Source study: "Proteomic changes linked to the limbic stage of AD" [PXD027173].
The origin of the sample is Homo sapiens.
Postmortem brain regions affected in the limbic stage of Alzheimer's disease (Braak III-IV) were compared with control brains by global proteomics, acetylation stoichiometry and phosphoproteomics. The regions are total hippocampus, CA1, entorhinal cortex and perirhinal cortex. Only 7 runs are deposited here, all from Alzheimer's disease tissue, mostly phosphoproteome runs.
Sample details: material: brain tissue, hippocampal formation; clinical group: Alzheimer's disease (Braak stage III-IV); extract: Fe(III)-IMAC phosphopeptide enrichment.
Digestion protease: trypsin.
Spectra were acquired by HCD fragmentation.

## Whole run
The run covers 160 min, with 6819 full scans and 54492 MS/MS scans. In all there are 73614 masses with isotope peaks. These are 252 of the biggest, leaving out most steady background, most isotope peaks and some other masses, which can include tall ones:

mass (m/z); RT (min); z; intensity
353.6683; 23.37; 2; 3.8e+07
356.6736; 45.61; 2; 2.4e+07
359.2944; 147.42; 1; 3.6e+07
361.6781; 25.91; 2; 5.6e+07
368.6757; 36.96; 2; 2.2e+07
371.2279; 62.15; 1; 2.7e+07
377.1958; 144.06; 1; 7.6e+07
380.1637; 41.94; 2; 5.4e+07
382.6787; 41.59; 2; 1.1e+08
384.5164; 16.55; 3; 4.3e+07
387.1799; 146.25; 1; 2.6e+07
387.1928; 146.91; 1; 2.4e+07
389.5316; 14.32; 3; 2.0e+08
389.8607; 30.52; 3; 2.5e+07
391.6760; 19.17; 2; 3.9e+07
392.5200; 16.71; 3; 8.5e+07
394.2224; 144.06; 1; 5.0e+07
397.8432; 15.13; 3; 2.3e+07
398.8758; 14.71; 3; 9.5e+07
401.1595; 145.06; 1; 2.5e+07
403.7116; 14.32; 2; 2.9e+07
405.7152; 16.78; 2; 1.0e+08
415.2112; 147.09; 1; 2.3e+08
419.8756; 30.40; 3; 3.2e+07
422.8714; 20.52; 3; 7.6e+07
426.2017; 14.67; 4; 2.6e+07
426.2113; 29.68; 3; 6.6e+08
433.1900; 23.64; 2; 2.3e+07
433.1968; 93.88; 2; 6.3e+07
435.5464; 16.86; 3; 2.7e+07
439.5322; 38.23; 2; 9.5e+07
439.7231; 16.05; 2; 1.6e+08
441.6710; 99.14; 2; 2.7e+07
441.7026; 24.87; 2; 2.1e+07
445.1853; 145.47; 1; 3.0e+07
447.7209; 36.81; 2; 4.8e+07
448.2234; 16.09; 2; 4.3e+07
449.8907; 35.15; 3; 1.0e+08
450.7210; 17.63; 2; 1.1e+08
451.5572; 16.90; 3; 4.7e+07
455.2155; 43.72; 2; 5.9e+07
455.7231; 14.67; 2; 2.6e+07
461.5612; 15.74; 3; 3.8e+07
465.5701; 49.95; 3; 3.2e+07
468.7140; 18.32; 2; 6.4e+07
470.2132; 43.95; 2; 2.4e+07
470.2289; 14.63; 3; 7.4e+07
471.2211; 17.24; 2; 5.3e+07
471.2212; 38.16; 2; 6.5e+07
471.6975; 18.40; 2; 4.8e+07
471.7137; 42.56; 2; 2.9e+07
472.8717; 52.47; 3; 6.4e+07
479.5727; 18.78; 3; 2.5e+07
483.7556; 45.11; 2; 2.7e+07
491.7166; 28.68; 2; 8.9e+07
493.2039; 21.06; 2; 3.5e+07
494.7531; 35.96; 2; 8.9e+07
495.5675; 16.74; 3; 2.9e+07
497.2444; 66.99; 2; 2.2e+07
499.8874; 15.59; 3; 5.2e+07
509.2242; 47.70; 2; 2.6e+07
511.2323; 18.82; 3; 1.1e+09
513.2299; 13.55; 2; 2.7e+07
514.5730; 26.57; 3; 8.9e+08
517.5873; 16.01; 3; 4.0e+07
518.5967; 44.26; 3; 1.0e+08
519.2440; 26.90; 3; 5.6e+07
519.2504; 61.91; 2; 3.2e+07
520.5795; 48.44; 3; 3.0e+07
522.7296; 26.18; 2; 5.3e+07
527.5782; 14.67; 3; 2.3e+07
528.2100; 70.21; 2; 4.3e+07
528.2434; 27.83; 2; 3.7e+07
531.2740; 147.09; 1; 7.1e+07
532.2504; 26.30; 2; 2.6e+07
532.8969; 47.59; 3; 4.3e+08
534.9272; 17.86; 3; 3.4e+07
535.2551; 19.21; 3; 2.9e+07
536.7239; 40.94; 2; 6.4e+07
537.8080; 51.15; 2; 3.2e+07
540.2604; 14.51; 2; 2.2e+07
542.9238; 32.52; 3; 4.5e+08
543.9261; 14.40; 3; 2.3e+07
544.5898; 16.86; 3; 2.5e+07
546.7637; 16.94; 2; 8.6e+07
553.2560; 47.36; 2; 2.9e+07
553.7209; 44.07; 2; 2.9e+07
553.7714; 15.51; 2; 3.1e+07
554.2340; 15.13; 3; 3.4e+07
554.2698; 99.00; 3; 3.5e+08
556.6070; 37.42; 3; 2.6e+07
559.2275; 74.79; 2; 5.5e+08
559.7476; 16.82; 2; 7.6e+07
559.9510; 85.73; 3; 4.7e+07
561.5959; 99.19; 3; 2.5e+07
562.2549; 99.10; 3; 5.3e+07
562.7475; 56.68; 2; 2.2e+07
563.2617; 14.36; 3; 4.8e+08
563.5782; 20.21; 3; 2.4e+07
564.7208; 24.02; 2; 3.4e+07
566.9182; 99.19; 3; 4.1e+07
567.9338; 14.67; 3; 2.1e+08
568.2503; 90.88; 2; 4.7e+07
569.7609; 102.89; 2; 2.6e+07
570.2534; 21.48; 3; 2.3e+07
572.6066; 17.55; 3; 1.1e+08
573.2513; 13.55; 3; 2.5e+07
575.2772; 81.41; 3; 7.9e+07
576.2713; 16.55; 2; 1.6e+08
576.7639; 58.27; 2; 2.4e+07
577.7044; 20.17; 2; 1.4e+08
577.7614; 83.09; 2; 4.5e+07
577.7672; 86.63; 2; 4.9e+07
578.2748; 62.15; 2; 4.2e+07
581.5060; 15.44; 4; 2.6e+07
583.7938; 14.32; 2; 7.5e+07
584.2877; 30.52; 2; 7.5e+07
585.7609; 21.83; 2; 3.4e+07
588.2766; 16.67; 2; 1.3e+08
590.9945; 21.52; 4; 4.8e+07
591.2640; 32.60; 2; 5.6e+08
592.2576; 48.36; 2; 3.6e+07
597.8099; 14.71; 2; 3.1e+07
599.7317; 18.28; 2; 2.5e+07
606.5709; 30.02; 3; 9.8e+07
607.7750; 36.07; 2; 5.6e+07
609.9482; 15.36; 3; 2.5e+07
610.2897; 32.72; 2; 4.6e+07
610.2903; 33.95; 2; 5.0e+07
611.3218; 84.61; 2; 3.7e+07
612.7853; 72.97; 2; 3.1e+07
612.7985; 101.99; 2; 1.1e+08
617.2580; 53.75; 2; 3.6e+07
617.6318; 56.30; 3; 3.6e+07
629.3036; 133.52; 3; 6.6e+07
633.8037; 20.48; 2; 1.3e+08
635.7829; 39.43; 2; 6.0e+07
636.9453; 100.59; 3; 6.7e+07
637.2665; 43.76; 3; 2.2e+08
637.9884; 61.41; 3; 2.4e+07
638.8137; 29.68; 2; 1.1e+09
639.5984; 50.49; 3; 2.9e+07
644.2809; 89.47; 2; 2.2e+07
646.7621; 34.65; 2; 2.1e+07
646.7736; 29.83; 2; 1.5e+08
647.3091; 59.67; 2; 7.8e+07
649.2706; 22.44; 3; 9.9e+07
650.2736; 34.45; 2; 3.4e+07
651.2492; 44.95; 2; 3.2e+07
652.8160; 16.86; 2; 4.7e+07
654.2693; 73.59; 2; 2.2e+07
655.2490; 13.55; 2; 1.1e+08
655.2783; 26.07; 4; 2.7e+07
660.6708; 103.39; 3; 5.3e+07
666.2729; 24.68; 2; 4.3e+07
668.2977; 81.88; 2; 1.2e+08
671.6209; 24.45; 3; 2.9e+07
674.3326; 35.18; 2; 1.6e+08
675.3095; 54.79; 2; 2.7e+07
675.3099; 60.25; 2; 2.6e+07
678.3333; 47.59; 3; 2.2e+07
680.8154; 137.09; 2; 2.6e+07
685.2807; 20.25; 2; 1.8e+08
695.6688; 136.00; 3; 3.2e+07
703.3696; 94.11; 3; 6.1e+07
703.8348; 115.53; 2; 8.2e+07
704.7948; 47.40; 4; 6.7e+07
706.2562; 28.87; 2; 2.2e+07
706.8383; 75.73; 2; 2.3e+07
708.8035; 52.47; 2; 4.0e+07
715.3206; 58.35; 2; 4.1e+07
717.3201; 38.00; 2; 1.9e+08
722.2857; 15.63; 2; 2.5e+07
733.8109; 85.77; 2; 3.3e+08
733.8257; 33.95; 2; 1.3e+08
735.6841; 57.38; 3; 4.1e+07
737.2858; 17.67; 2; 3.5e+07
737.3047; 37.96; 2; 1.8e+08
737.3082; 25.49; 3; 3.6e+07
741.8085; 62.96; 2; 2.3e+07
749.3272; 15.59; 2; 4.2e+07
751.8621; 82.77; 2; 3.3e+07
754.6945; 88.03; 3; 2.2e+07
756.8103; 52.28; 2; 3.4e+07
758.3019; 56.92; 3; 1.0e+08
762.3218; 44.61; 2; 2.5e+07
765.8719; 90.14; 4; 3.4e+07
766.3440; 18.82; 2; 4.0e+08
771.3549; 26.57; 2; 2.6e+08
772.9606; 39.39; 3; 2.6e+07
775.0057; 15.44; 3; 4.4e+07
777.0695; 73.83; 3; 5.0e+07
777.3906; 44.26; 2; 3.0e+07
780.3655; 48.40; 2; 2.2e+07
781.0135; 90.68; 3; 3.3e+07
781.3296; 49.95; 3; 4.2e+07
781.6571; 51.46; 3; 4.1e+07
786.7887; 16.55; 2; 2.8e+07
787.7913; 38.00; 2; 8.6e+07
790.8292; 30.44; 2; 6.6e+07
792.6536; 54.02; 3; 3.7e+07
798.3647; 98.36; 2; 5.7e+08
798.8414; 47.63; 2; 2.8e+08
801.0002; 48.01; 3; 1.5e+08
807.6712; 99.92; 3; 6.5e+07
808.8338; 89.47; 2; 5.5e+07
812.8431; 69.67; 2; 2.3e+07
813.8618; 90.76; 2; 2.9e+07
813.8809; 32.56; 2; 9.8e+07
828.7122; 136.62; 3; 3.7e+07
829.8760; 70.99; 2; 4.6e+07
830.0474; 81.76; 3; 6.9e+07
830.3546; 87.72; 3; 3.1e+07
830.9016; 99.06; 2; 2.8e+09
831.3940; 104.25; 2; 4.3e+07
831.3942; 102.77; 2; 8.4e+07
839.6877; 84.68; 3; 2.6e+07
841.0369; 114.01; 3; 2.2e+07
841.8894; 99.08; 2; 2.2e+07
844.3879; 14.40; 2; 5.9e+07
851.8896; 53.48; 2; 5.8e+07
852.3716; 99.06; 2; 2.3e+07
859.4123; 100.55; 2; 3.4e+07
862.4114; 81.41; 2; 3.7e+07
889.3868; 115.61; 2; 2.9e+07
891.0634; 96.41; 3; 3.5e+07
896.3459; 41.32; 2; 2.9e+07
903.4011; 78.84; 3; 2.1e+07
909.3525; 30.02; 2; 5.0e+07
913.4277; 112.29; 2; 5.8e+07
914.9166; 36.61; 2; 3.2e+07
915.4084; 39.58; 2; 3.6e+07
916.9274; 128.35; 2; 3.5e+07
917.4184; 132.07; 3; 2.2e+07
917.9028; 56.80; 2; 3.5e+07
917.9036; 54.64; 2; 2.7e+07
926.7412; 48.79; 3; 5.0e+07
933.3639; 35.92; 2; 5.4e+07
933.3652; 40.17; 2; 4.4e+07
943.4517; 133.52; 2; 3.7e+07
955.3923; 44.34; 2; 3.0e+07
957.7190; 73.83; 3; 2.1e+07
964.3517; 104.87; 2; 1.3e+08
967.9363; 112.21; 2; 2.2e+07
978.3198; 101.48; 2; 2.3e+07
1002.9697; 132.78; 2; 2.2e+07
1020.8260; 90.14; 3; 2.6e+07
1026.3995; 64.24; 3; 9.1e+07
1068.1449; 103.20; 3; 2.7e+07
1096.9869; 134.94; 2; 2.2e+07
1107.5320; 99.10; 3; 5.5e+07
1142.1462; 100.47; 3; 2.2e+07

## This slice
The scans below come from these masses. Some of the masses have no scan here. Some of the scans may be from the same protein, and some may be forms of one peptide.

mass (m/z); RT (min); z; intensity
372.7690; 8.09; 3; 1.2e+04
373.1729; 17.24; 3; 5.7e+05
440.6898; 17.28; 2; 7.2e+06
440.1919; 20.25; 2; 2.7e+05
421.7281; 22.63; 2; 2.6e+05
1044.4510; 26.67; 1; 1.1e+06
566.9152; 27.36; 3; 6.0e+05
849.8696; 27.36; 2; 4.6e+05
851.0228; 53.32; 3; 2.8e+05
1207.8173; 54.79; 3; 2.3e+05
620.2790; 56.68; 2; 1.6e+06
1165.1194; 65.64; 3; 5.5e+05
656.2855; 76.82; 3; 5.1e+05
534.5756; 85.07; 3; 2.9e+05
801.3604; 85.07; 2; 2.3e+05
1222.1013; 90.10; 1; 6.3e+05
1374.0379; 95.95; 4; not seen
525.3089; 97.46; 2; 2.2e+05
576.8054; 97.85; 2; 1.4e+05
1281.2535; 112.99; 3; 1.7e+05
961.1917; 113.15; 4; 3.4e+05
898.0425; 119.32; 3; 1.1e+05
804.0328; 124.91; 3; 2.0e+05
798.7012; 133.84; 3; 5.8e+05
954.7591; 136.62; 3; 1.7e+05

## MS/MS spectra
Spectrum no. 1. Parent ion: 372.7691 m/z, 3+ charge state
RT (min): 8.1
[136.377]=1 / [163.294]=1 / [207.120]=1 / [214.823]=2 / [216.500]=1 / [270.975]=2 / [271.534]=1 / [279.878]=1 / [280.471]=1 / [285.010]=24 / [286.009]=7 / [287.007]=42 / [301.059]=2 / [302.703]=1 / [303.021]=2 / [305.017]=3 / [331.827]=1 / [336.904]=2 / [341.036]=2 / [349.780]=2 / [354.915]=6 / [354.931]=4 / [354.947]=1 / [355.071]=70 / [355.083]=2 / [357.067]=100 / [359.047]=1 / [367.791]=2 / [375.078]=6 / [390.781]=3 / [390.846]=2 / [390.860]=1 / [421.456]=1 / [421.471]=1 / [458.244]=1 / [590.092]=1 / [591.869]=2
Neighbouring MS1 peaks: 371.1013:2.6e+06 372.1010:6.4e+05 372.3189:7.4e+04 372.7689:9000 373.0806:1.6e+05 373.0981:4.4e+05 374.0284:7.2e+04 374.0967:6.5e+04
Best hit: unassigned

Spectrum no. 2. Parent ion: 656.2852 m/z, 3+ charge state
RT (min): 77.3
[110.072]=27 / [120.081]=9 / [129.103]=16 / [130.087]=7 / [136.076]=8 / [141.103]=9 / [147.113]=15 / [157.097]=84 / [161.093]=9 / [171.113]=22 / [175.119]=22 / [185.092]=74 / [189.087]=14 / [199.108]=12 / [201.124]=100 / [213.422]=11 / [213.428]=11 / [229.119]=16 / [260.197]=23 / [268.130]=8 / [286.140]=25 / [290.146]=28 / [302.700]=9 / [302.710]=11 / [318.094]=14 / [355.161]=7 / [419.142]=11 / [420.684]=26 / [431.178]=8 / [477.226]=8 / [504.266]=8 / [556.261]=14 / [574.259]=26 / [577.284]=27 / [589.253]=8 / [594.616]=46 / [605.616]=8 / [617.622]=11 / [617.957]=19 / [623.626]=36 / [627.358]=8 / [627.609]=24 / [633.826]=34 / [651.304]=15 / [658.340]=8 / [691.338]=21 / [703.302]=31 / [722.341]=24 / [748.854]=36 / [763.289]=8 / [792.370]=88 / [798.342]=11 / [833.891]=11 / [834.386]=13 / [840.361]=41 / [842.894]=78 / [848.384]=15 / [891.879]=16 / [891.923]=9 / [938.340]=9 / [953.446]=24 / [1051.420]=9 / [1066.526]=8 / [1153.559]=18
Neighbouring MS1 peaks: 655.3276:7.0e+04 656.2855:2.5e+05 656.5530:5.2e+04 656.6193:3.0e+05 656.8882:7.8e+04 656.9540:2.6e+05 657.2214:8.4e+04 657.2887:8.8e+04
Best hit: SPTSDDISLLHESQS(+79.97)DR [55%] / SPTSDDISLLHES(+79.97)QSDR [45%]
Positional isomers that this scan does not fully resolve.
From: RING finger protein 11 (RNF11, Q9Y3C5)
Identified fragments for the leading candidate: {"110.072": "immonium H", "157.097": "a2", "161.093": "int. TS-28", "171.113": "int. PT-28", "175.119": "y1", "185.092": "b2", "189.087": "int. TS", "199.108": "int. PT", "201.124": "int. IS", "229.119": "int. DI", "268.130": "b3-18", "286.140": "b3", "290.146": "y2", "318.094": "int. SDD", "355.161": "b4-18", "419.142": "int. TSDD", "420.684": "y7-98^2", "431.178": "int. SDDI", "477.226": "y8-98^2", "574.259": "y5-98", "577.284": "y10-98^2", "623.626": "parent-98^3", "633.826": "y11-98^2", "691.338": "y12-98^2", "703.302": "y6-98", "748.854": "y13-98^2", "792.370": "y14-98^2", "840.361": "y7-98", "842.894": "y15-98^2", "891.879": "y15^2", "938.340": "y7", "953.446": "y8-98", "1051.420": "y8", "1066.526": "y9-98", "1153.559": "y10-98"}

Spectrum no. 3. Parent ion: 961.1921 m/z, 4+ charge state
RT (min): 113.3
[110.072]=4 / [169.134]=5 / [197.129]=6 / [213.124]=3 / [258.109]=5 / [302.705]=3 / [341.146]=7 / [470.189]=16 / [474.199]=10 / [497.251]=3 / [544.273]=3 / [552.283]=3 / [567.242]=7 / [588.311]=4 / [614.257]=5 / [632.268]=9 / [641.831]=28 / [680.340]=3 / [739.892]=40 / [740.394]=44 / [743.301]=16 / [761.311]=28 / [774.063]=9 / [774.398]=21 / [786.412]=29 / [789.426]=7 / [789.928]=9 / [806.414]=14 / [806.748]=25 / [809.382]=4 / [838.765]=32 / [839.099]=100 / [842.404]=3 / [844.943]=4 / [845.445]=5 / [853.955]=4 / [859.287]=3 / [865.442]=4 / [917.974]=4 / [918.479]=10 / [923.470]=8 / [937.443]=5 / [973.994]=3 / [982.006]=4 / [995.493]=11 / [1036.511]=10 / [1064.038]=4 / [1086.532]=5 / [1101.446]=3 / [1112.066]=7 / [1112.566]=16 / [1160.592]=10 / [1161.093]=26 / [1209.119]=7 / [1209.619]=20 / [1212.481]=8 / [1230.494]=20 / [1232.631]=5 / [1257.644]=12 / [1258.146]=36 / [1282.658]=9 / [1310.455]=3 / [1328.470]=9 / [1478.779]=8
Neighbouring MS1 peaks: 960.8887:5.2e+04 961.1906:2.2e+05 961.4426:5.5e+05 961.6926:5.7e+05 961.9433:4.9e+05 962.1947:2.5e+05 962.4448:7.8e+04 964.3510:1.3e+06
Best hit: AS(+79.97)FGEGTEPDQEPPPPYQEQVPVPVYHPTPSQTR [85%] / ASFGEGT(+79.97)EPDQEPPPPYQEQVPVPVYHPTPSQTR [15%]
Positional isomers that this scan does not fully resolve.
From: RING finger protein 11 (RNF11, Q9Y3C5)
Identified fragments for the leading candidate: {"110.072": "immonium H", "169.134": "int. VP-28", "197.129": "int. VP", "258.109": "int. QE", "341.146": "int. PDQ", "470.189": "int. EPDQ", "474.199": "b5-98", "497.251": "int. PVYH", "552.283": "int. PPPPY", "567.242": "int. PDQEP", "588.311": "y5", "632.268": "b7-98", "641.831": "y11^2", "680.340": "int. PPPPYQ", "739.892": "y13^2", "740.394": "y13^2 isotope", "761.311": "b8-98", "774.063": "y20^3", "774.398": "y20^3 isotope", "786.412": "y7", "789.426": "y14^2", "789.928": "y14^2 isotope", "806.414": "y21^3", "806.748": "y21^3 isotope", "838.765": "y22^3", "844.943": "y15-17^2", "845.445": "y15-17^2 isotope", "859.287": "b8", "917.974": "y16^2", "923.470": "y8", "982.006": "y17^2", "1086.532": "y9", "1101.446": "b11-98", "1112.066": "y19^2", "1112.566": "y19^2 isotope", "1160.592": "y20^2", "1161.093": "y20^2 isotope", "1209.119": "y21^2", "1230.494": "b12-98", "1257.644": "y22^2", "1282.658": "y11", "1310.455": "b12-18", "1328.470": "b12", "1478.779": "y13"}

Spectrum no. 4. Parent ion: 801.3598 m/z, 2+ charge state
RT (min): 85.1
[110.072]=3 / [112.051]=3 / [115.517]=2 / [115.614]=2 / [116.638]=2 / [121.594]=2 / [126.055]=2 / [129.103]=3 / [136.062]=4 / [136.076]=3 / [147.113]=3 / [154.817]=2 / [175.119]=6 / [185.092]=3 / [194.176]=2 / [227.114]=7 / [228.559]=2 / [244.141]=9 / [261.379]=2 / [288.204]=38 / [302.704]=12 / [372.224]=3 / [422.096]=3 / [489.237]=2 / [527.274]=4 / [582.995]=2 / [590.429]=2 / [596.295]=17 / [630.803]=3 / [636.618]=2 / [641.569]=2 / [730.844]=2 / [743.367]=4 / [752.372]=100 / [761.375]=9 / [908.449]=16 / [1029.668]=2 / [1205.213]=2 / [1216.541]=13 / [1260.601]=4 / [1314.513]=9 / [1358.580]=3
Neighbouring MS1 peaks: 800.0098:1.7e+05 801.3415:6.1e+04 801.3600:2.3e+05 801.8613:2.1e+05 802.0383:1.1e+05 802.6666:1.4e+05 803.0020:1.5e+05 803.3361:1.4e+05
Best hit: SRPWS(+79.97)PSASYDLR [90%]
From: Anion exchange protein 3 (SLC4A3, P48751)
Identified fragments: {"136.076": "immonium Y", "175.119": "y1", "185.092": "int. PS", "227.114": "b2-17", "244.141": "b2", "288.204": "y2", "489.237": "y9-98^2", "527.274": "b4", "596.295": "b5-98", "630.803": "y11-98^2", "752.372": "parent-98^2", "908.449": "y8", "1216.541": "b11-98", "1260.601": "y11-98", "1314.513": "b11", "1358.580": "y11"}

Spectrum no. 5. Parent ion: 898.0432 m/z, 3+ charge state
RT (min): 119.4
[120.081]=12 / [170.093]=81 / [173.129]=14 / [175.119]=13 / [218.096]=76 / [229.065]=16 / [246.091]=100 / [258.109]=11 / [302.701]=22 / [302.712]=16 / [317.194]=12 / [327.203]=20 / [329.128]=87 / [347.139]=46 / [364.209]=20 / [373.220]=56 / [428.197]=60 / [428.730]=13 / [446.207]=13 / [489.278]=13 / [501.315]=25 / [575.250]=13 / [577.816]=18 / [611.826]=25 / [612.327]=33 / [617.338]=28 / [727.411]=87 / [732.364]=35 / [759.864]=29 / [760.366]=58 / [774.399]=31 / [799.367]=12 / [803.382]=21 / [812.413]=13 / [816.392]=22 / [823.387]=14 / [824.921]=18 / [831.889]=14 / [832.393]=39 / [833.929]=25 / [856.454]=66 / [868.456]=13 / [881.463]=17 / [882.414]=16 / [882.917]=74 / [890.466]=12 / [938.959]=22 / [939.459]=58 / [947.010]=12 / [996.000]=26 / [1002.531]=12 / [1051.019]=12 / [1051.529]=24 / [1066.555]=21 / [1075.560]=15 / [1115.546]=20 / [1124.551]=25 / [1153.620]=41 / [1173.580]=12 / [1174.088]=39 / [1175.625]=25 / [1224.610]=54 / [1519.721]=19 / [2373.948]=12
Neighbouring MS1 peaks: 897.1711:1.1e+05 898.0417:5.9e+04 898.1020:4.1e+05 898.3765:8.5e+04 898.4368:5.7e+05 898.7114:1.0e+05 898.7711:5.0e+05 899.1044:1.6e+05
Best hit: VLNIC(+57.02)SDDELGS(+79.97)EEDGFDGATAAAR [50%] / VLNIC(+57.02)S(+79.97)DDELGSEEDGFDGATAAAR [35%]
Positional isomers that this scan does not fully resolve.
From: Protein phosphatase 3 catalytic subunit alpha (PPP3CA, Q08209)
Identified fragments for the leading candidate: {"120.081": "immonium F", "175.119": "y1", "317.194": "y3", "327.203": "b3", "489.278": "y5", "617.338": "y7", "732.364": "y8"}

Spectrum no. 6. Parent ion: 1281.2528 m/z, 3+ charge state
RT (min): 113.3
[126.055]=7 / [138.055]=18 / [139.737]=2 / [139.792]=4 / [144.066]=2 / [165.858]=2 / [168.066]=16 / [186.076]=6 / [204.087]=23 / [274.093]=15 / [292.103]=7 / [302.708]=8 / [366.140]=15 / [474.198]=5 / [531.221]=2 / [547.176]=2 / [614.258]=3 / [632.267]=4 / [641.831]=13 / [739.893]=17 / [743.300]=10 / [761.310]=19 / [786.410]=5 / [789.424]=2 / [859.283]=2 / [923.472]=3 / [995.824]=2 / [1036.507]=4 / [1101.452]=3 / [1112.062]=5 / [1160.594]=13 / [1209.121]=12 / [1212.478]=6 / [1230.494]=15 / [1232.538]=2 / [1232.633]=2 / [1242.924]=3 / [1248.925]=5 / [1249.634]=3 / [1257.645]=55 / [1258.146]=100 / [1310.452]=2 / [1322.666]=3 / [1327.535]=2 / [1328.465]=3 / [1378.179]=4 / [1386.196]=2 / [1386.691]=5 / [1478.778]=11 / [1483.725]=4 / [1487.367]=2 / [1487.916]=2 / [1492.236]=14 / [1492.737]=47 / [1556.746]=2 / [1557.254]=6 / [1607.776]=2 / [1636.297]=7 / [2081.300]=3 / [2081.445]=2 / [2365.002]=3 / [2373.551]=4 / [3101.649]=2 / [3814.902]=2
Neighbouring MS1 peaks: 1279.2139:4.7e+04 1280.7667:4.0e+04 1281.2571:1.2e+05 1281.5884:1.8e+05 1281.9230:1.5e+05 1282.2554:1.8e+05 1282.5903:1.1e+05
The same neutral mass as scan 3, at another charge and at about the same time. Recurring here: that scan's y11^2, y13, y13^2, y14^2, y19^2, y20^2, y21^2 and y22^2.
Best hit: AS(+79.97)FGEGTEPDQEPPPPYQEQVPVPVYHPTPSQTR [85%]
From: RING finger protein 11 (RNF11, Q9Y3C5)
Identified fragments: {"474.198": "b5-98", "531.221": "b6-98", "632.267": "b7-98", "641.831": "y11^2", "739.893": "y13^2", "761.310": "b8-98", "786.410": "y7", "789.424": "y14^2", "859.283": "b8", "923.472": "y8", "1101.452": "b11-98", "1112.062": "y19^2", "1160.594": "y20^2", "1209.121": "y21^2", "1230.494": "b12-98", "1257.645": "y22^2", "1258.146": "y22^2 isotope", "1310.452": "b12-18", "1327.535": "b13-98", "1328.465": "b12", "1386.196": "y24^2", "1386.691": "y24^2 isotope", "1478.778": "y13", "1483.725": "y26-17^2", "1492.236": "y26^2", "1556.746": "y27^2", "1557.254": "y27^2 isotope"}

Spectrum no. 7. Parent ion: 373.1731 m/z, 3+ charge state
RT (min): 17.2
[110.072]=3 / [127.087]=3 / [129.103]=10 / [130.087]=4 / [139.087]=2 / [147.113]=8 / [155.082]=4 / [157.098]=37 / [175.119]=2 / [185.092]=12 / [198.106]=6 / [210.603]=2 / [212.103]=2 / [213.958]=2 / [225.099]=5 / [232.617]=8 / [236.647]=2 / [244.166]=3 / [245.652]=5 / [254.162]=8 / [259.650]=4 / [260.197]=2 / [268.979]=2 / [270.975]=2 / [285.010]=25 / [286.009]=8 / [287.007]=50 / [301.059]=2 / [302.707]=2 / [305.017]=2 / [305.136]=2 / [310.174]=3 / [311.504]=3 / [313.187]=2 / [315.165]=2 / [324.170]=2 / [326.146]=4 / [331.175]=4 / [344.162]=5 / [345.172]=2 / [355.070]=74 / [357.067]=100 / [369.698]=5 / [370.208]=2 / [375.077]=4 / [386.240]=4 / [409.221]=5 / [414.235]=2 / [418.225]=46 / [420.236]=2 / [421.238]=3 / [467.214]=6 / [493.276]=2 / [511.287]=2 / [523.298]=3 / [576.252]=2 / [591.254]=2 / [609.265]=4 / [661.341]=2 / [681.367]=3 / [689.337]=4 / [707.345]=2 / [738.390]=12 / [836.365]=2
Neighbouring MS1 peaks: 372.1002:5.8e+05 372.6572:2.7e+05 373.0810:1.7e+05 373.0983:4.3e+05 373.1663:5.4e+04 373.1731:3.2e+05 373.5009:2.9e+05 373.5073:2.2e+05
Best hit: SPPGGTHGS(+79.97)LK [65%] / SPPGGT(+79.97)HGSLK [30%]
Positional isomers that this scan does not fully resolve.
From: Adhesion G protein-coupled receptor L1 (ADGRL1, O94910)
Identified fragments for the leading candidate: {"110.072": "immonium H", "129.103": "y1-18", "130.087": "y1-17", "147.113": "y1", "157.098": "a2", "185.092": "b2", "212.103": "int. PGG", "260.197": "y2", "344.162": "y10^3", "369.698": "y8-98^2", "386.240": "y4-98", "418.225": "y9-98^2", "467.214": "y9^2", "523.298": "y5-98", "681.367": "y7-98", "738.390": "y8-98", "836.365": "y8"}

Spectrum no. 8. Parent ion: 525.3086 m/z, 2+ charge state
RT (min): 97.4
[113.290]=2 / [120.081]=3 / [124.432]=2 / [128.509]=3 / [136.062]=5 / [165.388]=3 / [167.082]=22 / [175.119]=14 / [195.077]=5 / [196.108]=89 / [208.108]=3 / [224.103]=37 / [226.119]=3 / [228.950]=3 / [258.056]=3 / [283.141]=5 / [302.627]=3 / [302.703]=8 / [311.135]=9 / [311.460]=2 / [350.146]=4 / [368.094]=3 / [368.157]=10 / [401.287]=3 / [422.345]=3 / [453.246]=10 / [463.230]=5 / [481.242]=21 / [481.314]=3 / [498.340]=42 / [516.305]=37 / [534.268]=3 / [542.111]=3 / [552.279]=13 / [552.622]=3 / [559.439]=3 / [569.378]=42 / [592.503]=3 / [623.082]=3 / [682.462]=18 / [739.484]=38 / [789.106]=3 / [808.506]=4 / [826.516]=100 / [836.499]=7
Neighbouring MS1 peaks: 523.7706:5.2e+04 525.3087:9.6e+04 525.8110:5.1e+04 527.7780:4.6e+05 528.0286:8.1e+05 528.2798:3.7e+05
Best hit: GS(-18.01)PSGLAPILR [85%]
From: Anion exchange protein 3 (SLC4A3, P48751)
Identified fragments: {"167.082": "int. S(-18.01)P", "175.119": "y1", "196.108": "a3", "224.103": "b3", "283.141": "a4", "311.135": "b4", "350.146": "b5-18", "368.157": "b5", "401.287": "y3", "453.246": "a6", "463.230": "b6-18", "481.242": "b6", "481.314": "y4-17", "498.340": "y4", "516.305": "parent-18^2", "534.268": "b7-18", "552.279": "b7", "569.378": "y5", "682.462": "y6", "739.484": "y7", "808.506": "y8-18", "826.516": "y8"}

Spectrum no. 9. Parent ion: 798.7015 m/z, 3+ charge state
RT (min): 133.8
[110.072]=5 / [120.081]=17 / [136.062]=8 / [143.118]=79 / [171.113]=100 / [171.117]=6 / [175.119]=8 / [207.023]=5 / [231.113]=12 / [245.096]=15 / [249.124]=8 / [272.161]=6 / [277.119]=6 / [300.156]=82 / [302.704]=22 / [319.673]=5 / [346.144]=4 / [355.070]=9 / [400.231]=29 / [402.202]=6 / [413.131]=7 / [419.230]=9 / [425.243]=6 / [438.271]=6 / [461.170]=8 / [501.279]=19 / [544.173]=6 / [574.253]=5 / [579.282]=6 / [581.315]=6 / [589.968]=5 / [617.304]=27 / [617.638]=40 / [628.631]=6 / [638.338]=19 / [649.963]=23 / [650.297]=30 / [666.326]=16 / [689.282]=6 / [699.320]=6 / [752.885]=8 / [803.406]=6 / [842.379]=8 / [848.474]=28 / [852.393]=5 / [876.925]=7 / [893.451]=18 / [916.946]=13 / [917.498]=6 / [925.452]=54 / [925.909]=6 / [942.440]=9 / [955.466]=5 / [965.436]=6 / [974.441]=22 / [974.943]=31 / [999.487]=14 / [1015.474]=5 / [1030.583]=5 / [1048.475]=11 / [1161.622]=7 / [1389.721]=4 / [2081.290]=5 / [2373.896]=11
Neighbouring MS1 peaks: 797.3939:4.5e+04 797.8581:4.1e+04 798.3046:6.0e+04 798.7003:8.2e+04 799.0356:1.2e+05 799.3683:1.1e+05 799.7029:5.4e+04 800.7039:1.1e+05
Best hit: GLEFPM(+15.99)TDLDMLS(+79.97)PIHTPQR [99%]
From: Target of Myb1 membrane trafficking protein (TOM1, O60784)
Identified fragments: {"110.072": "immonium H", "120.081": "immonium F", "143.118": "a2", "171.113": "b2", "175.119": "y1", "245.096": "int. PM(+15.99)", "249.124": "int. EF-28", "272.161": "a3", "277.119": "int. EF", "300.156": "b3", "319.673": "y5^2", "346.144": "int. PM(+15.99)T", "400.231": "y3", "461.170": "int. PM(+15.99)TD", "501.279": "y4", "574.253": "int. PM(+15.99)TDL", "581.315": "y10-98^2", "638.338": "y5", "689.282": "int. PM(+15.99)TDLD", "752.885": "y13-98^2", "803.406": "y14-98^2", "848.474": "y7", "852.393": "y14^2", "876.925": "y15-98^2", "917.498": "y8-98", "925.452": "y16-98^2", "925.909": "y15^2", "942.440": "y16-64^2", "965.436": "y16-18^2", "974.441": "y16^2", "974.943": "y16^2 isotope", "1015.474": "y8", "1030.583": "y9-98", "1161.622": "y10-98", "1389.721": "y12-98"}

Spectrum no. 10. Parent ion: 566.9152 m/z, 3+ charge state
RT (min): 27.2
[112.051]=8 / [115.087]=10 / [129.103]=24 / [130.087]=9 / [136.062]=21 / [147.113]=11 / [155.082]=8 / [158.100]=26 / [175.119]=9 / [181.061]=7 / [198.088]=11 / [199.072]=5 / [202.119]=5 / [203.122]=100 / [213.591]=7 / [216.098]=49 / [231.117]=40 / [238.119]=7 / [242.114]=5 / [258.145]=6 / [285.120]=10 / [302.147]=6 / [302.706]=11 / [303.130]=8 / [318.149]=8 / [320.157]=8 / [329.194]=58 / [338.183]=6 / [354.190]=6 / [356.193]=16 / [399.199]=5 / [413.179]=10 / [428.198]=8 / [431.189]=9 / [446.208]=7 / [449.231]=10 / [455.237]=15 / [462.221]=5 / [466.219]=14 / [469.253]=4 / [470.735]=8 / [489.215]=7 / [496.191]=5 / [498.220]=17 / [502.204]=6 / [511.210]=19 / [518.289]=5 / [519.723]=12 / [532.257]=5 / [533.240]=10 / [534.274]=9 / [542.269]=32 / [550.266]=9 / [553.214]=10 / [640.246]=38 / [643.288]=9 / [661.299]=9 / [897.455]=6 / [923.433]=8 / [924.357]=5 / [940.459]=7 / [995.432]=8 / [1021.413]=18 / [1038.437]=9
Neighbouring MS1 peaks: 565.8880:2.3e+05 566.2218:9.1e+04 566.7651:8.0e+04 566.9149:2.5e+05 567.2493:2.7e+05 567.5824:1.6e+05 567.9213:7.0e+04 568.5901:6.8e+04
Best hit: MVSQSQPGSRSGS(+79.97)PGR picked at isotope +1 [85%]
From: CLIP-associating protein 2 (CLASP2, O75122)
Identified fragments: {"155.082": "int. PG", "175.119": "y1", "198.088": "int. SQ-18", "203.122": "a2", "216.098": "int. SQ", "231.117": "b2", "242.114": "int. PGS", "285.120": "int. SQS-18", "303.130": "int. SQS", "318.149": "b3", "329.194": "y3", "428.198": "b4-18", "431.189": "int. SQSQ", "446.208": "b4", "455.237": "y5-98", "496.191": "y4", "533.240": "b5", "534.274": "y11-98^2", "542.269": "y6-98", "553.214": "y5", "640.246": "y6", "643.288": "b6-18", "661.299": "b6"}

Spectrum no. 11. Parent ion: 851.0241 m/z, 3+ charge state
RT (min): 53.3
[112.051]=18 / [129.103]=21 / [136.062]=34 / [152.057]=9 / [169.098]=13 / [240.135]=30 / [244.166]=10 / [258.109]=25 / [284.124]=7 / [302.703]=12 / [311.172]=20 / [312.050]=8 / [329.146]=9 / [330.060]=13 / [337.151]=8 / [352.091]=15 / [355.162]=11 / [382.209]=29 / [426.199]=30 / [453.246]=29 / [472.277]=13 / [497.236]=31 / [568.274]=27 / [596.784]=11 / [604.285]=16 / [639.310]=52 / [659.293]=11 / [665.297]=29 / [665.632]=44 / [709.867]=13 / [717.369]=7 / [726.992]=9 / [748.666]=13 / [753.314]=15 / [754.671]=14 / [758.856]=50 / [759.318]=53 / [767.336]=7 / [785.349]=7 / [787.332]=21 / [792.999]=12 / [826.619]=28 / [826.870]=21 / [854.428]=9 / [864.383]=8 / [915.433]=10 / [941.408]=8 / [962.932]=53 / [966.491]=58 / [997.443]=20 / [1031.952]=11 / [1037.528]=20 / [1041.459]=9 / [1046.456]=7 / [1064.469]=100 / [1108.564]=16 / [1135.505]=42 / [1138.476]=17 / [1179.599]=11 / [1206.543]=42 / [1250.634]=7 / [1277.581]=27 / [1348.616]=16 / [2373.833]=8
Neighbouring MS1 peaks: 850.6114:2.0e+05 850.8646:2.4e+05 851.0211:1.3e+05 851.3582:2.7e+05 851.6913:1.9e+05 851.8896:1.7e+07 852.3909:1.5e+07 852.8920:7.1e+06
Best hit: SSTPSS(+79.97)PTGTSSSDSGGHHIGWGER [85%]
From: Phosphorylase b kinase regulatory subunit alpha, liver isoform (PHKA2, P46019)
Identified fragments: {"258.109": "b3-18", "355.162": "b4-18", "596.784": "y11^2", "604.285": "y5", "717.369": "y6", "759.318": "y22^3", "792.999": "y23^3", "854.428": "y7", "962.932": "y19^2", "997.443": "y20-98^2", "1138.476": "y22^2"}

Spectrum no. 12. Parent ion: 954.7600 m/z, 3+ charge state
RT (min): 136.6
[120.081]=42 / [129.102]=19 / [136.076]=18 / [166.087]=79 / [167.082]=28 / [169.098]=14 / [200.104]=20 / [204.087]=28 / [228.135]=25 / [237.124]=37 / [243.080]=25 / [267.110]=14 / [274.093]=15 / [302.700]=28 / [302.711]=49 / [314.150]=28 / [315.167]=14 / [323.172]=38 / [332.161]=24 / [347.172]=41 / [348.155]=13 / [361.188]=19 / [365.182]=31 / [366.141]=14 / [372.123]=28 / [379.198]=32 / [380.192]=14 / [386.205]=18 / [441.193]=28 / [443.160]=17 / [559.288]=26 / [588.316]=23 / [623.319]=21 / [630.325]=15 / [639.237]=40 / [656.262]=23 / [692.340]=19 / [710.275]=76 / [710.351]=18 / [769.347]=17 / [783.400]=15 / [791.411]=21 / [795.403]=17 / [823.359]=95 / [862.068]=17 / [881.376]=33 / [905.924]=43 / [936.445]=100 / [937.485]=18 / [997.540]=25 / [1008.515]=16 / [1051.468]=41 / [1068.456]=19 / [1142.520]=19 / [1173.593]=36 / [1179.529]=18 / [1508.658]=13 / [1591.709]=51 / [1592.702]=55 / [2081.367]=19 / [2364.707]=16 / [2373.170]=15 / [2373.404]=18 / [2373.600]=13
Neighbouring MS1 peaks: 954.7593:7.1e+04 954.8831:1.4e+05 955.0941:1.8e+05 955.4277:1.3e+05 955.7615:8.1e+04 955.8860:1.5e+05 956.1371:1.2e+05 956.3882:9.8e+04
Best hit: HEDEQALLDQNSQT(+79.97)PPPSPFSVQAF [55%] / HEDEQALLDQNS(+79.97)QTPPPSPFSVQAF [40%] / HEDEQALLDQNSQTPPPS(+79.97)PFSVQAF [5%]
Positional isomers that this scan does not fully resolve.
From: E3 ubiquitin-protein ligase MYCBP2 (MYCBP2, O75592)
Identified fragments for the leading candidate: {"120.081": "immonium F", "166.087": "y1", "237.124": "y2", "267.110": "b2", "314.150": "int. SPF-18", "315.167": "int. SVQ", "332.161": "int. SPF", "347.172": "y3-18", "348.155": "y3-17", "365.182": "y3", "379.198": "int. PPPS", "386.205": "int. SVQA", "559.288": "int. PFSVQ", "623.319": "int. PPPSPF", "630.325": "int. PFSVQA", "639.237": "b5", "710.275": "b6", "795.403": "y7", "823.359": "b7", "936.445": "b8", "1051.468": "b9", "1173.593": "y11", "1179.529": "b10", "1508.658": "b13", "1591.709": "b14-98", "1592.702": "b14-98 isotope"}

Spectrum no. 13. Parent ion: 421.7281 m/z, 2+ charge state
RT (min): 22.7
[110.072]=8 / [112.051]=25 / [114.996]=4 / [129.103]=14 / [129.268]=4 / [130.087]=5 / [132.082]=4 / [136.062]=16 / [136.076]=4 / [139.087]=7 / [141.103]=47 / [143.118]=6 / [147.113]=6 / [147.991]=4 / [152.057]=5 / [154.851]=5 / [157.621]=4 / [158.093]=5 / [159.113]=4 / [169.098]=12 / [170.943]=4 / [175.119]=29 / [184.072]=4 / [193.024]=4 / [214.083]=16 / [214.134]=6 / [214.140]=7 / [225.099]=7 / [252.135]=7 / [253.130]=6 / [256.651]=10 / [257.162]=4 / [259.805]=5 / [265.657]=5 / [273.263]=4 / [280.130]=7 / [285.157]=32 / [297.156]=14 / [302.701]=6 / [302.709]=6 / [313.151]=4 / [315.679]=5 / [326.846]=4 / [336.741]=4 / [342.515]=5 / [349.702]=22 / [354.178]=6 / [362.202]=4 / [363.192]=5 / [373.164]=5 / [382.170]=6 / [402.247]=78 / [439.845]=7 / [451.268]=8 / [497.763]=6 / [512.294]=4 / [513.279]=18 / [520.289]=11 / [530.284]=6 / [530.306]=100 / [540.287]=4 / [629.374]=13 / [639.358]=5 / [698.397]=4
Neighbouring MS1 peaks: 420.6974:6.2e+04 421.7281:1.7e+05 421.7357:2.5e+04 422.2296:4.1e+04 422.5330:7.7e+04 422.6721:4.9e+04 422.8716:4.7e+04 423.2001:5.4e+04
Best hit: no reliable match

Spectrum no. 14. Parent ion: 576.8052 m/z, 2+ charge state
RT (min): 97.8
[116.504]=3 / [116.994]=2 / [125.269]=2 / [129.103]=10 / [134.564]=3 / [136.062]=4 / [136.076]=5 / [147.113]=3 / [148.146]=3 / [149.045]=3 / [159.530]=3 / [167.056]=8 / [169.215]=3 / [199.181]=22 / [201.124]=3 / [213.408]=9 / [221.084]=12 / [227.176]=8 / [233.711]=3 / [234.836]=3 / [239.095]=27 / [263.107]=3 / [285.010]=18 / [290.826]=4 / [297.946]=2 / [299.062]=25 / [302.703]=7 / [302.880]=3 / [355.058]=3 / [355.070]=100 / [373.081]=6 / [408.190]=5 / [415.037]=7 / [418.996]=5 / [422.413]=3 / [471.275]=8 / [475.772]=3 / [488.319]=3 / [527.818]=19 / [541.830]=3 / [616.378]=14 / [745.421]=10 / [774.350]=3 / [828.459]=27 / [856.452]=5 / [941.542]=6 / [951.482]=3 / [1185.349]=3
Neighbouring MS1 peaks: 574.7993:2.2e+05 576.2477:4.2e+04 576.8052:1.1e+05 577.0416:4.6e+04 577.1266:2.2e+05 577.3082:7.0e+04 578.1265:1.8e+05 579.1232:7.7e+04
Best hit: IIT(+79.97)EGASILR [99%]
From: Protein phosphatase 3 catalytic subunit alpha (PPP3CA, Q08209)
Identified fragments: {"199.181": "a2", "227.176": "b2", "408.190": "b3", "471.275": "y9-98^2", "488.319": "y4", "527.818": "parent-98^2", "616.378": "y6", "745.421": "y7", "828.459": "y8-98", "941.542": "y9-98"}

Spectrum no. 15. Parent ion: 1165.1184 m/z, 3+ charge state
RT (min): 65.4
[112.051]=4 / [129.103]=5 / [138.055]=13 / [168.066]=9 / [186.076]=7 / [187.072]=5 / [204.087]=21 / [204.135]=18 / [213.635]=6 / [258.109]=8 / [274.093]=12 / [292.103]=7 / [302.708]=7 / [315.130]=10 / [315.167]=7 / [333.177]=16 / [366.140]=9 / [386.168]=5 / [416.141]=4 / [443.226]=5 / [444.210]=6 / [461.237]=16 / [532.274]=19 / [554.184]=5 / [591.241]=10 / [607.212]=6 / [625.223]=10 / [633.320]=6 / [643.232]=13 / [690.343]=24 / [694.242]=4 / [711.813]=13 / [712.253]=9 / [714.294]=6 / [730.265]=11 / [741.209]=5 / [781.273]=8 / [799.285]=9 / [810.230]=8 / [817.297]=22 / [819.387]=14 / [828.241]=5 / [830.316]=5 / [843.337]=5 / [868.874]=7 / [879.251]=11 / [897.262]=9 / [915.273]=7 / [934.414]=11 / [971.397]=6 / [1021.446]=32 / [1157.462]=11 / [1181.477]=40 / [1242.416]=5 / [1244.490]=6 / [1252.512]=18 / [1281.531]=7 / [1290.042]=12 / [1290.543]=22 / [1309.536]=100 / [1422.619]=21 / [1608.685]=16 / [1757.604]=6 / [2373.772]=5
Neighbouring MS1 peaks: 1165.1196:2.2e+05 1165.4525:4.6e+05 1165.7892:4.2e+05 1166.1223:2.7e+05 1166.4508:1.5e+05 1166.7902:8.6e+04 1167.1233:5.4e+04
Best hit: EGGGDS(+79.97)SASSPTEEEQEQGEIGAC(+57.02)SDEGTAQEGK [55%] / EGGGDSS(+79.97)ASSPTEEEQEQGEIGAC(+57.02)SDEGTAQEGK [40%]
Positional isomers that this scan does not fully resolve.
From: MARCKS-related protein (MARCKSL1, P49006)
Identified fragments for the leading candidate: {"129.103": "y1-18", "187.072": "b2", "204.135": "y2", "258.109": "int. EQ", "315.130": "int. EQG", "315.167": "y3-18", "333.177": "y3", "386.168": "int. QEQ", "416.141": "b5", "443.226": "y4-18", "444.210": "y4-17", "461.237": "y4", "532.274": "y5", "591.241": "y11^2", "633.320": "y6", "643.232": "b8-98", "690.343": "y7", "711.813": "y14^2", "714.294": "int. PTEEEQ", "730.265": "b9-98", "741.209": "b8", "810.230": "b9-18", "817.297": "b10-98", "819.387": "y8", "828.241": "b9", "868.874": "y17^2", "897.262": "b10-18", "915.273": "b10", "934.414": "y9", "1021.446": "y10", "1181.477": "y11", "1242.416": "b13", "1252.512": "y12", "1281.531": "y24-17^2", "1290.042": "y24^2", "1290.543": "y24^2 isotope", "1309.536": "y13", "1422.619": "y14", "1608.685": "y16", "1757.604": "b17"}

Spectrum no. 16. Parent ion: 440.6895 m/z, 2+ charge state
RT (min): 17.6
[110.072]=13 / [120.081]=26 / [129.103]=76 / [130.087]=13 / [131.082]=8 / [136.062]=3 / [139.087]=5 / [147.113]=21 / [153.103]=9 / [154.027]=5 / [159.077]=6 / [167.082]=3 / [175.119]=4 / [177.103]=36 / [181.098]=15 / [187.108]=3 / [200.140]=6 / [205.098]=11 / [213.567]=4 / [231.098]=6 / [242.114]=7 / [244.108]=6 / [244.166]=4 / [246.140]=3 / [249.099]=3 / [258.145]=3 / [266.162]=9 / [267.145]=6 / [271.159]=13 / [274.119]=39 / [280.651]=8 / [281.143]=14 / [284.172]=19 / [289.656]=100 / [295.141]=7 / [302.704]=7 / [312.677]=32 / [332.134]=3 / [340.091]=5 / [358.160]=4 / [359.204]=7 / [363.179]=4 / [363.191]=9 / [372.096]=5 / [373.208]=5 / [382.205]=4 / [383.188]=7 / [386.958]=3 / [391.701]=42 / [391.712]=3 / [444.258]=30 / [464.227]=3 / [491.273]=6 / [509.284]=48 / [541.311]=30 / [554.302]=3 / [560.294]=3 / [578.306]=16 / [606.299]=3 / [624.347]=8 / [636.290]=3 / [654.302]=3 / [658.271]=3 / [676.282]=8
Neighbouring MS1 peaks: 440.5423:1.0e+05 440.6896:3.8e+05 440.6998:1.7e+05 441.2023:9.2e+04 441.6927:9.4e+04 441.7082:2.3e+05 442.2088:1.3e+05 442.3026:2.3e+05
Best hit: GFS(+79.97)PQHK [99%]
From: Protein phosphatase 3 catalytic subunit alpha (PPP3CA, Q08209)
Identified fragments: {"110.072": "immonium H", "120.081": "immonium F", "129.103": "y1-18", "130.087": "y1-17", "147.113": "y1", "177.103": "a2", "205.098": "b2", "266.162": "y2-18", "267.145": "y2-17", "274.119": "b3-98", "284.172": "y2", "289.656": "y5-98^2", "363.179": "int. PQH", "363.191": "y6-98^2", "372.096": "b3", "391.701": "parent-98^2", "491.273": "y4-18", "509.284": "y4", "578.306": "y5-98", "636.290": "b6-98", "658.271": "y5-18", "676.282": "y5"}

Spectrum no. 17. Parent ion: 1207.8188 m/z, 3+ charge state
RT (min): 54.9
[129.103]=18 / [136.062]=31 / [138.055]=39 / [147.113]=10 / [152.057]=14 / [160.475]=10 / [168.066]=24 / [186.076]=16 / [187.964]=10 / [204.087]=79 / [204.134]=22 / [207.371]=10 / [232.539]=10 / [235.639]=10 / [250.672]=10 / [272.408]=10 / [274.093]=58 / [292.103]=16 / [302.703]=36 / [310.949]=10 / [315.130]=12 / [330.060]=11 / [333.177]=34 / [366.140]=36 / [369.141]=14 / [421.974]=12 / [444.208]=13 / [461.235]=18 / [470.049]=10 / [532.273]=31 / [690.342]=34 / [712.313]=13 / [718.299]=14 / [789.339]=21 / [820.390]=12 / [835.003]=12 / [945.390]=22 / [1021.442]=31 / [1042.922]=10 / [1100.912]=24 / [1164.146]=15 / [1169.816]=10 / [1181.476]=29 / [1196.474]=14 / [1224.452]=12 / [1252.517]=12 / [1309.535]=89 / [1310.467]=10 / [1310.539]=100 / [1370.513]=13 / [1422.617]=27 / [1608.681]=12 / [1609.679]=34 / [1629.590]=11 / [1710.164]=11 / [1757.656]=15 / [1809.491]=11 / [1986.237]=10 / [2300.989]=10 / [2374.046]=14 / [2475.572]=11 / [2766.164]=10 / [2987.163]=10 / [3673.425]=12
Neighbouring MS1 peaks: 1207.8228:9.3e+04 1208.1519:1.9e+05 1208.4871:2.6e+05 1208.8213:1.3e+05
Best hit: KEGGGDSSASS(+79.97)PTEEEQEQGEIGAC(+57.02)SDEGTAQEGK [65%] / KEGGGDSSAS(+79.97)SPTEEEQEQGEIGAC(+57.02)SDEGTAQEGK [20%]
Positional isomers that this scan does not fully resolve.
From: MARCKS-related protein (MARCKSL1, P49006)
Identified fragments for the leading candidate: {"129.103": "y1-18", "147.113": "y1", "204.134": "y2", "315.130": "int. EQG", "333.177": "y3", "444.208": "y4-17", "461.235": "y4", "532.273": "y5", "690.342": "y7", "718.299": "b8", "789.339": "b9", "945.390": "b11-98", "1021.442": "y10", "1181.476": "y11", "1224.452": "b13-17", "1252.517": "y12", "1309.535": "y13", "1310.539": "y13 isotope", "1370.513": "b14", "1422.617": "y14", "1608.681": "y16"}

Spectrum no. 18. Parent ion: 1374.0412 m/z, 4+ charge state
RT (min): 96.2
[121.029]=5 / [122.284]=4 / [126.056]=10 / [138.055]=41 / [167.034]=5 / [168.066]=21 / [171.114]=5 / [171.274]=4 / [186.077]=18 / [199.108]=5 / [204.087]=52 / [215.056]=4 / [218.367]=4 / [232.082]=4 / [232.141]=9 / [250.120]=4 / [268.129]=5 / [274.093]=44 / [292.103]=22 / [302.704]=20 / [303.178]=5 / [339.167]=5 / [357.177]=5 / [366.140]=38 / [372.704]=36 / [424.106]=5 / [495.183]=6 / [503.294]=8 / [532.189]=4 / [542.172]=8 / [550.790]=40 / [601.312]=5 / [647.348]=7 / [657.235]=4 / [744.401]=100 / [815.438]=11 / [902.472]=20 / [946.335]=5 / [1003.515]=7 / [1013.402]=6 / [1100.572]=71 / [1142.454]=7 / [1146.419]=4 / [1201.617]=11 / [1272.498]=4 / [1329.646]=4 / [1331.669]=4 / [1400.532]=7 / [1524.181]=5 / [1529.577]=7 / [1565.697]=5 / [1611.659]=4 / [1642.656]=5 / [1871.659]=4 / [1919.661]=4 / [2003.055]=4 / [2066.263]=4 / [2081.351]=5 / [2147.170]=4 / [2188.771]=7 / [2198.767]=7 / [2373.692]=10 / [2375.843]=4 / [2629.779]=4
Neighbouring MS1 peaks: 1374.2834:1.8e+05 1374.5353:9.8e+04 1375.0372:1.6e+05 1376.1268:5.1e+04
Best hit: unassigned

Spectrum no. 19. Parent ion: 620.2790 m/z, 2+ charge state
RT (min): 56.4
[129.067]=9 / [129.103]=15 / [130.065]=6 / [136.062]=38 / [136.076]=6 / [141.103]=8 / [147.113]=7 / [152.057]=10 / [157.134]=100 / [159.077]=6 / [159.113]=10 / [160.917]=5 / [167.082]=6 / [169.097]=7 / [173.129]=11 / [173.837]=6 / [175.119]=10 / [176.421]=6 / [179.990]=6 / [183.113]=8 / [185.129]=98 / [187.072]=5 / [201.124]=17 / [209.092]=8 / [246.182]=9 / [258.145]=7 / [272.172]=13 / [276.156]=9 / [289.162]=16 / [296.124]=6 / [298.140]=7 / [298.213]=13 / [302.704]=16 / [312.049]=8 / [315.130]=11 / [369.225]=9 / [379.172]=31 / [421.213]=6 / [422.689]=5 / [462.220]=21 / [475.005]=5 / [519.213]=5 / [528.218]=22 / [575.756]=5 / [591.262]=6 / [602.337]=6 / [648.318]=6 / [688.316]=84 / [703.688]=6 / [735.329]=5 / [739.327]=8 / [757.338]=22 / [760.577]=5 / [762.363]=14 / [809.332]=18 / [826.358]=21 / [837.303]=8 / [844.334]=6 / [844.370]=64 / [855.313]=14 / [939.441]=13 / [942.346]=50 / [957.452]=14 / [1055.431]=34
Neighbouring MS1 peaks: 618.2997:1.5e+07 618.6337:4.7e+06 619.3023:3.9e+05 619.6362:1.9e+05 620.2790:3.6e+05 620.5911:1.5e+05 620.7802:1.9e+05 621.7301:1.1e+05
Best hit: ALLSS(+79.97)PEGEEK [99%]
From: E3 ubiquitin-protein ligase MYCBP2 (MYCBP2, O75592)
Identified fragments: {"129.103": "y1-18", "147.113": "y1", "157.134": "a2", "159.077": "int. EG-28", "173.129": "int. LS-28", "183.113": "int. LS-18", "185.129": "b2", "187.072": "int. EG", "201.124": "int. LS", "258.145": "y2-18", "276.156": "y2", "298.213": "b3", "379.172": "y7-98^2", "422.689": "y8-98^2", "462.220": "y4", "519.213": "y9-18^2", "528.218": "y9^2", "575.756": "y10-18^2", "591.262": "y5", "688.316": "y6", "757.338": "y7-98", "837.303": "y7-18", "844.370": "y8-98", "855.313": "y7", "942.346": "y8", "957.452": "y9-98", "1055.431": "y9"}

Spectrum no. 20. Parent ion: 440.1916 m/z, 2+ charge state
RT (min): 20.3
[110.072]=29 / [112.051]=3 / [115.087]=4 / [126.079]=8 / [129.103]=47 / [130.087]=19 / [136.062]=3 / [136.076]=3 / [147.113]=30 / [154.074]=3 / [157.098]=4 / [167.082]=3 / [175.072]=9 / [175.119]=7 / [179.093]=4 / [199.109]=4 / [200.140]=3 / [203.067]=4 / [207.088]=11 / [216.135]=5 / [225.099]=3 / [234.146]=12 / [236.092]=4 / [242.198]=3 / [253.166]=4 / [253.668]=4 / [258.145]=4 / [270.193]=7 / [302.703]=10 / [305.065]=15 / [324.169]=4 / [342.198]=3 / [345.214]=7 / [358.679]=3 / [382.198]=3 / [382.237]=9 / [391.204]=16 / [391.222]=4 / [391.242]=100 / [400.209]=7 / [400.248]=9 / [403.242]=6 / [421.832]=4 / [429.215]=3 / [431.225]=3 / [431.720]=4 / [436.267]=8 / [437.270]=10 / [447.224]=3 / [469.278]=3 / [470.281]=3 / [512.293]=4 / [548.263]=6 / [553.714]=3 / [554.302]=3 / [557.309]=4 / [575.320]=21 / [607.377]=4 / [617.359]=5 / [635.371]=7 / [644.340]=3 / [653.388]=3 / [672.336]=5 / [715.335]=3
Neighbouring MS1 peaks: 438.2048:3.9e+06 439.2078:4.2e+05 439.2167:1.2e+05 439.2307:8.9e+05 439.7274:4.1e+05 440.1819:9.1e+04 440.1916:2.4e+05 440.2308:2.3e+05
Best hit: HS(+79.97)PPFSK [99%]
From: B-cell linker protein (BLNK, Q8WV28)
Identified fragments: {"110.072": "immonium H", "129.103": "y1-18", "130.087": "y1-17", "147.113": "y1", "207.088": "b2-98", "216.135": "y2-18", "234.146": "y2", "305.065": "b2", "391.204": "parent-98^2", "429.215": "int. PPFS", "548.263": "b5-98", "557.309": "y5-18", "575.320": "y5", "644.340": "y6-98"}

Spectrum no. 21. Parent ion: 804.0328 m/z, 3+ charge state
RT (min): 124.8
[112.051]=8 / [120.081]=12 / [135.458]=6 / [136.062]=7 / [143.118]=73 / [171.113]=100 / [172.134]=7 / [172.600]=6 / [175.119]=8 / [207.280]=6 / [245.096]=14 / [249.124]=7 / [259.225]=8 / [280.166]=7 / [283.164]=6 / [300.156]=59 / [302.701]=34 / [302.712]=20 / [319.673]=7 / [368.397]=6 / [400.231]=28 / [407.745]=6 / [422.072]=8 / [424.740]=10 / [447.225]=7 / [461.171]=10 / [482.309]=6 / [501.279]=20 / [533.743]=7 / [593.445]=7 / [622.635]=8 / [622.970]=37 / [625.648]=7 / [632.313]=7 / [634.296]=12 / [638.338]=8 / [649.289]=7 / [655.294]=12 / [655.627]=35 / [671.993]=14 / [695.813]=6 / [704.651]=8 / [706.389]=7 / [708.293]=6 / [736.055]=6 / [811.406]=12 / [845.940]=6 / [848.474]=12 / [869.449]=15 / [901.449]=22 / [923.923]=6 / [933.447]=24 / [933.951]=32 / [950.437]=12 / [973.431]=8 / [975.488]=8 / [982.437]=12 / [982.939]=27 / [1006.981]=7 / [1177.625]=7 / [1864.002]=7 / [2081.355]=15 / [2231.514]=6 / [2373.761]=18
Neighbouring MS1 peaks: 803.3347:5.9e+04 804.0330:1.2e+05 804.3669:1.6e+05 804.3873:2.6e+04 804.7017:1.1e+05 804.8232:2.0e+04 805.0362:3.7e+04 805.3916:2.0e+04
Relative to scan 9, the neutral mass is about 15.99 Da heavier. Recurring here: that scan's b2, b3, y1, y3, y4, y5, y5^2 and y7. Moved by the same mass, divided by the ion's charge: scan 9's y16^2 to 982.437.
Best hit: GLEFPM(+15.99)TDLDM(+15.99)LS(+79.97)PIHTPQR [99%]
From: Target of Myb1 membrane trafficking protein (TOM1, O60784)
Identified fragments: {"120.081": "immonium F", "143.118": "a2", "171.113": "b2", "175.119": "y1", "245.096": "int. PM(+15.99)", "300.156": "b3", "319.673": "y5^2", "400.231": "y3", "424.740": "y7^2", "447.225": "b4", "461.171": "int. PM(+15.99)TD", "501.279": "y4", "638.338": "y5", "695.813": "y11^2", "811.406": "y14-98^2", "848.474": "y7", "933.447": "y16-98^2", "933.951": "y16-98^2 isotope", "950.437": "y16-64^2", "973.431": "y16-18^2", "982.437": "y16^2", "982.939": "y16^2 isotope", "1006.981": "y17-98^2", "1177.625": "y10-98"}

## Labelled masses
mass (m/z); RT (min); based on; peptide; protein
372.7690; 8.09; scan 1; not assigned; -
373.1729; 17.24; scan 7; SPPGGTHGS(+79.97)LK (site uncertain); ADGRL1
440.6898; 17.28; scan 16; GFS(+79.97)PQHK; PPP3CA
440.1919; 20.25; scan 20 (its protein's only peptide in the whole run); HS(+79.97)PPFSK; BLNK (rests on one peptide)
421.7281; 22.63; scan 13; not assigned; -
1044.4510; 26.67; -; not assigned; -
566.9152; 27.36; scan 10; MVSQSQPGSRSGS(+79.97)PGR picked at isotope +1; CLASP2
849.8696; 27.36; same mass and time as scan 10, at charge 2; MVSQSQPGSRSGS(+79.97)PGR picked at isotope +1; CLASP2
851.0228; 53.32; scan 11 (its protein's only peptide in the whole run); SSTPSS(+79.97)PTGTSSSDSGGHHIGWGER; PHKA2 (rests on one peptide)
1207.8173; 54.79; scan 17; KEGGGDSSASS(+79.97)PTEEEQEQGEIGAC(+57.02)SDEGTAQEGK (site uncertain); MARCKSL1
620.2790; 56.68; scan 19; ALLSS(+79.97)PEGEEK; MYCBP2
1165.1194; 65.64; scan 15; EGGGDS(+79.97)SASSPTEEEQEQGEIGAC(+57.02)SDEGTAQEGK (site uncertain); MARCKSL1
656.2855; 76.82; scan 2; SPTSDDISLLHESQS(+79.97)DR (site uncertain); RNF11
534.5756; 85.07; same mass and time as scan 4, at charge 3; SRPWS(+79.97)PSASYDLR; SLC4A3
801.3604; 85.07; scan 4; SRPWS(+79.97)PSASYDLR; SLC4A3
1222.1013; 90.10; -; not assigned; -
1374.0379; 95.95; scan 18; not assigned; -
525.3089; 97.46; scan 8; GS(-18.01)PSGLAPILR; SLC4A3
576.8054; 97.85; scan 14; IIT(+79.97)EGASILR; PPP3CA
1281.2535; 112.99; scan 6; AS(+79.97)FGEGTEPDQEPPPPYQEQVPVPVYHPTPSQTR; RNF11
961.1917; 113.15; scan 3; AS(+79.97)FGEGTEPDQEPPPPYQEQVPVPVYHPTPSQTR (site uncertain); RNF11
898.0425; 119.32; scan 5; VLNIC(+57.02)SDDELGS(+79.97)EEDGFDGATAAAR (site uncertain); PPP3CA
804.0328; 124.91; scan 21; GLEFPM(+15.99)TDLDM(+15.99)LS(+79.97)PIHTPQR; TOM1
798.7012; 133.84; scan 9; GLEFPM(+15.99)TDLDMLS(+79.97)PIHTPQR; TOM1
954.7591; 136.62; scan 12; HEDEQALLDQNSQT(+79.97)PPPSPFSVQAF (site uncertain); MYCBP2

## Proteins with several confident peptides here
- Scans 2, 3 and 6: 2 peptides of RING finger protein 11 (RNF11, Q9Y3C5). These scans cover residues 7-57 of its 154 residues.
- Scans 4 and 8: 2 peptides of Anion exchange protein 3 (SLC4A3, P48751). These scans cover residues 220-232 and 296-306 of its 1232 residues.
- Scans 5, 14 and 16: 3 peptides of Protein phosphatase 3 catalytic subunit alpha (PPP3CA, Q08209). These scans cover residues 64-73, 368-392 and 460-466 of its 521 residues.
- Scans 12 and 19: 2 peptides of E3 ubiquitin-protein ligase MYCBP2 (MYCBP2, O75592). These scans cover residues 2670-2694 and 3928-3938 of its 4678 residues.
- Scans 15 and 17: 2 peptides of MARCKS-related protein (MARCKSL1, P49006). These scans cover residues 110-144 of its 195 residues.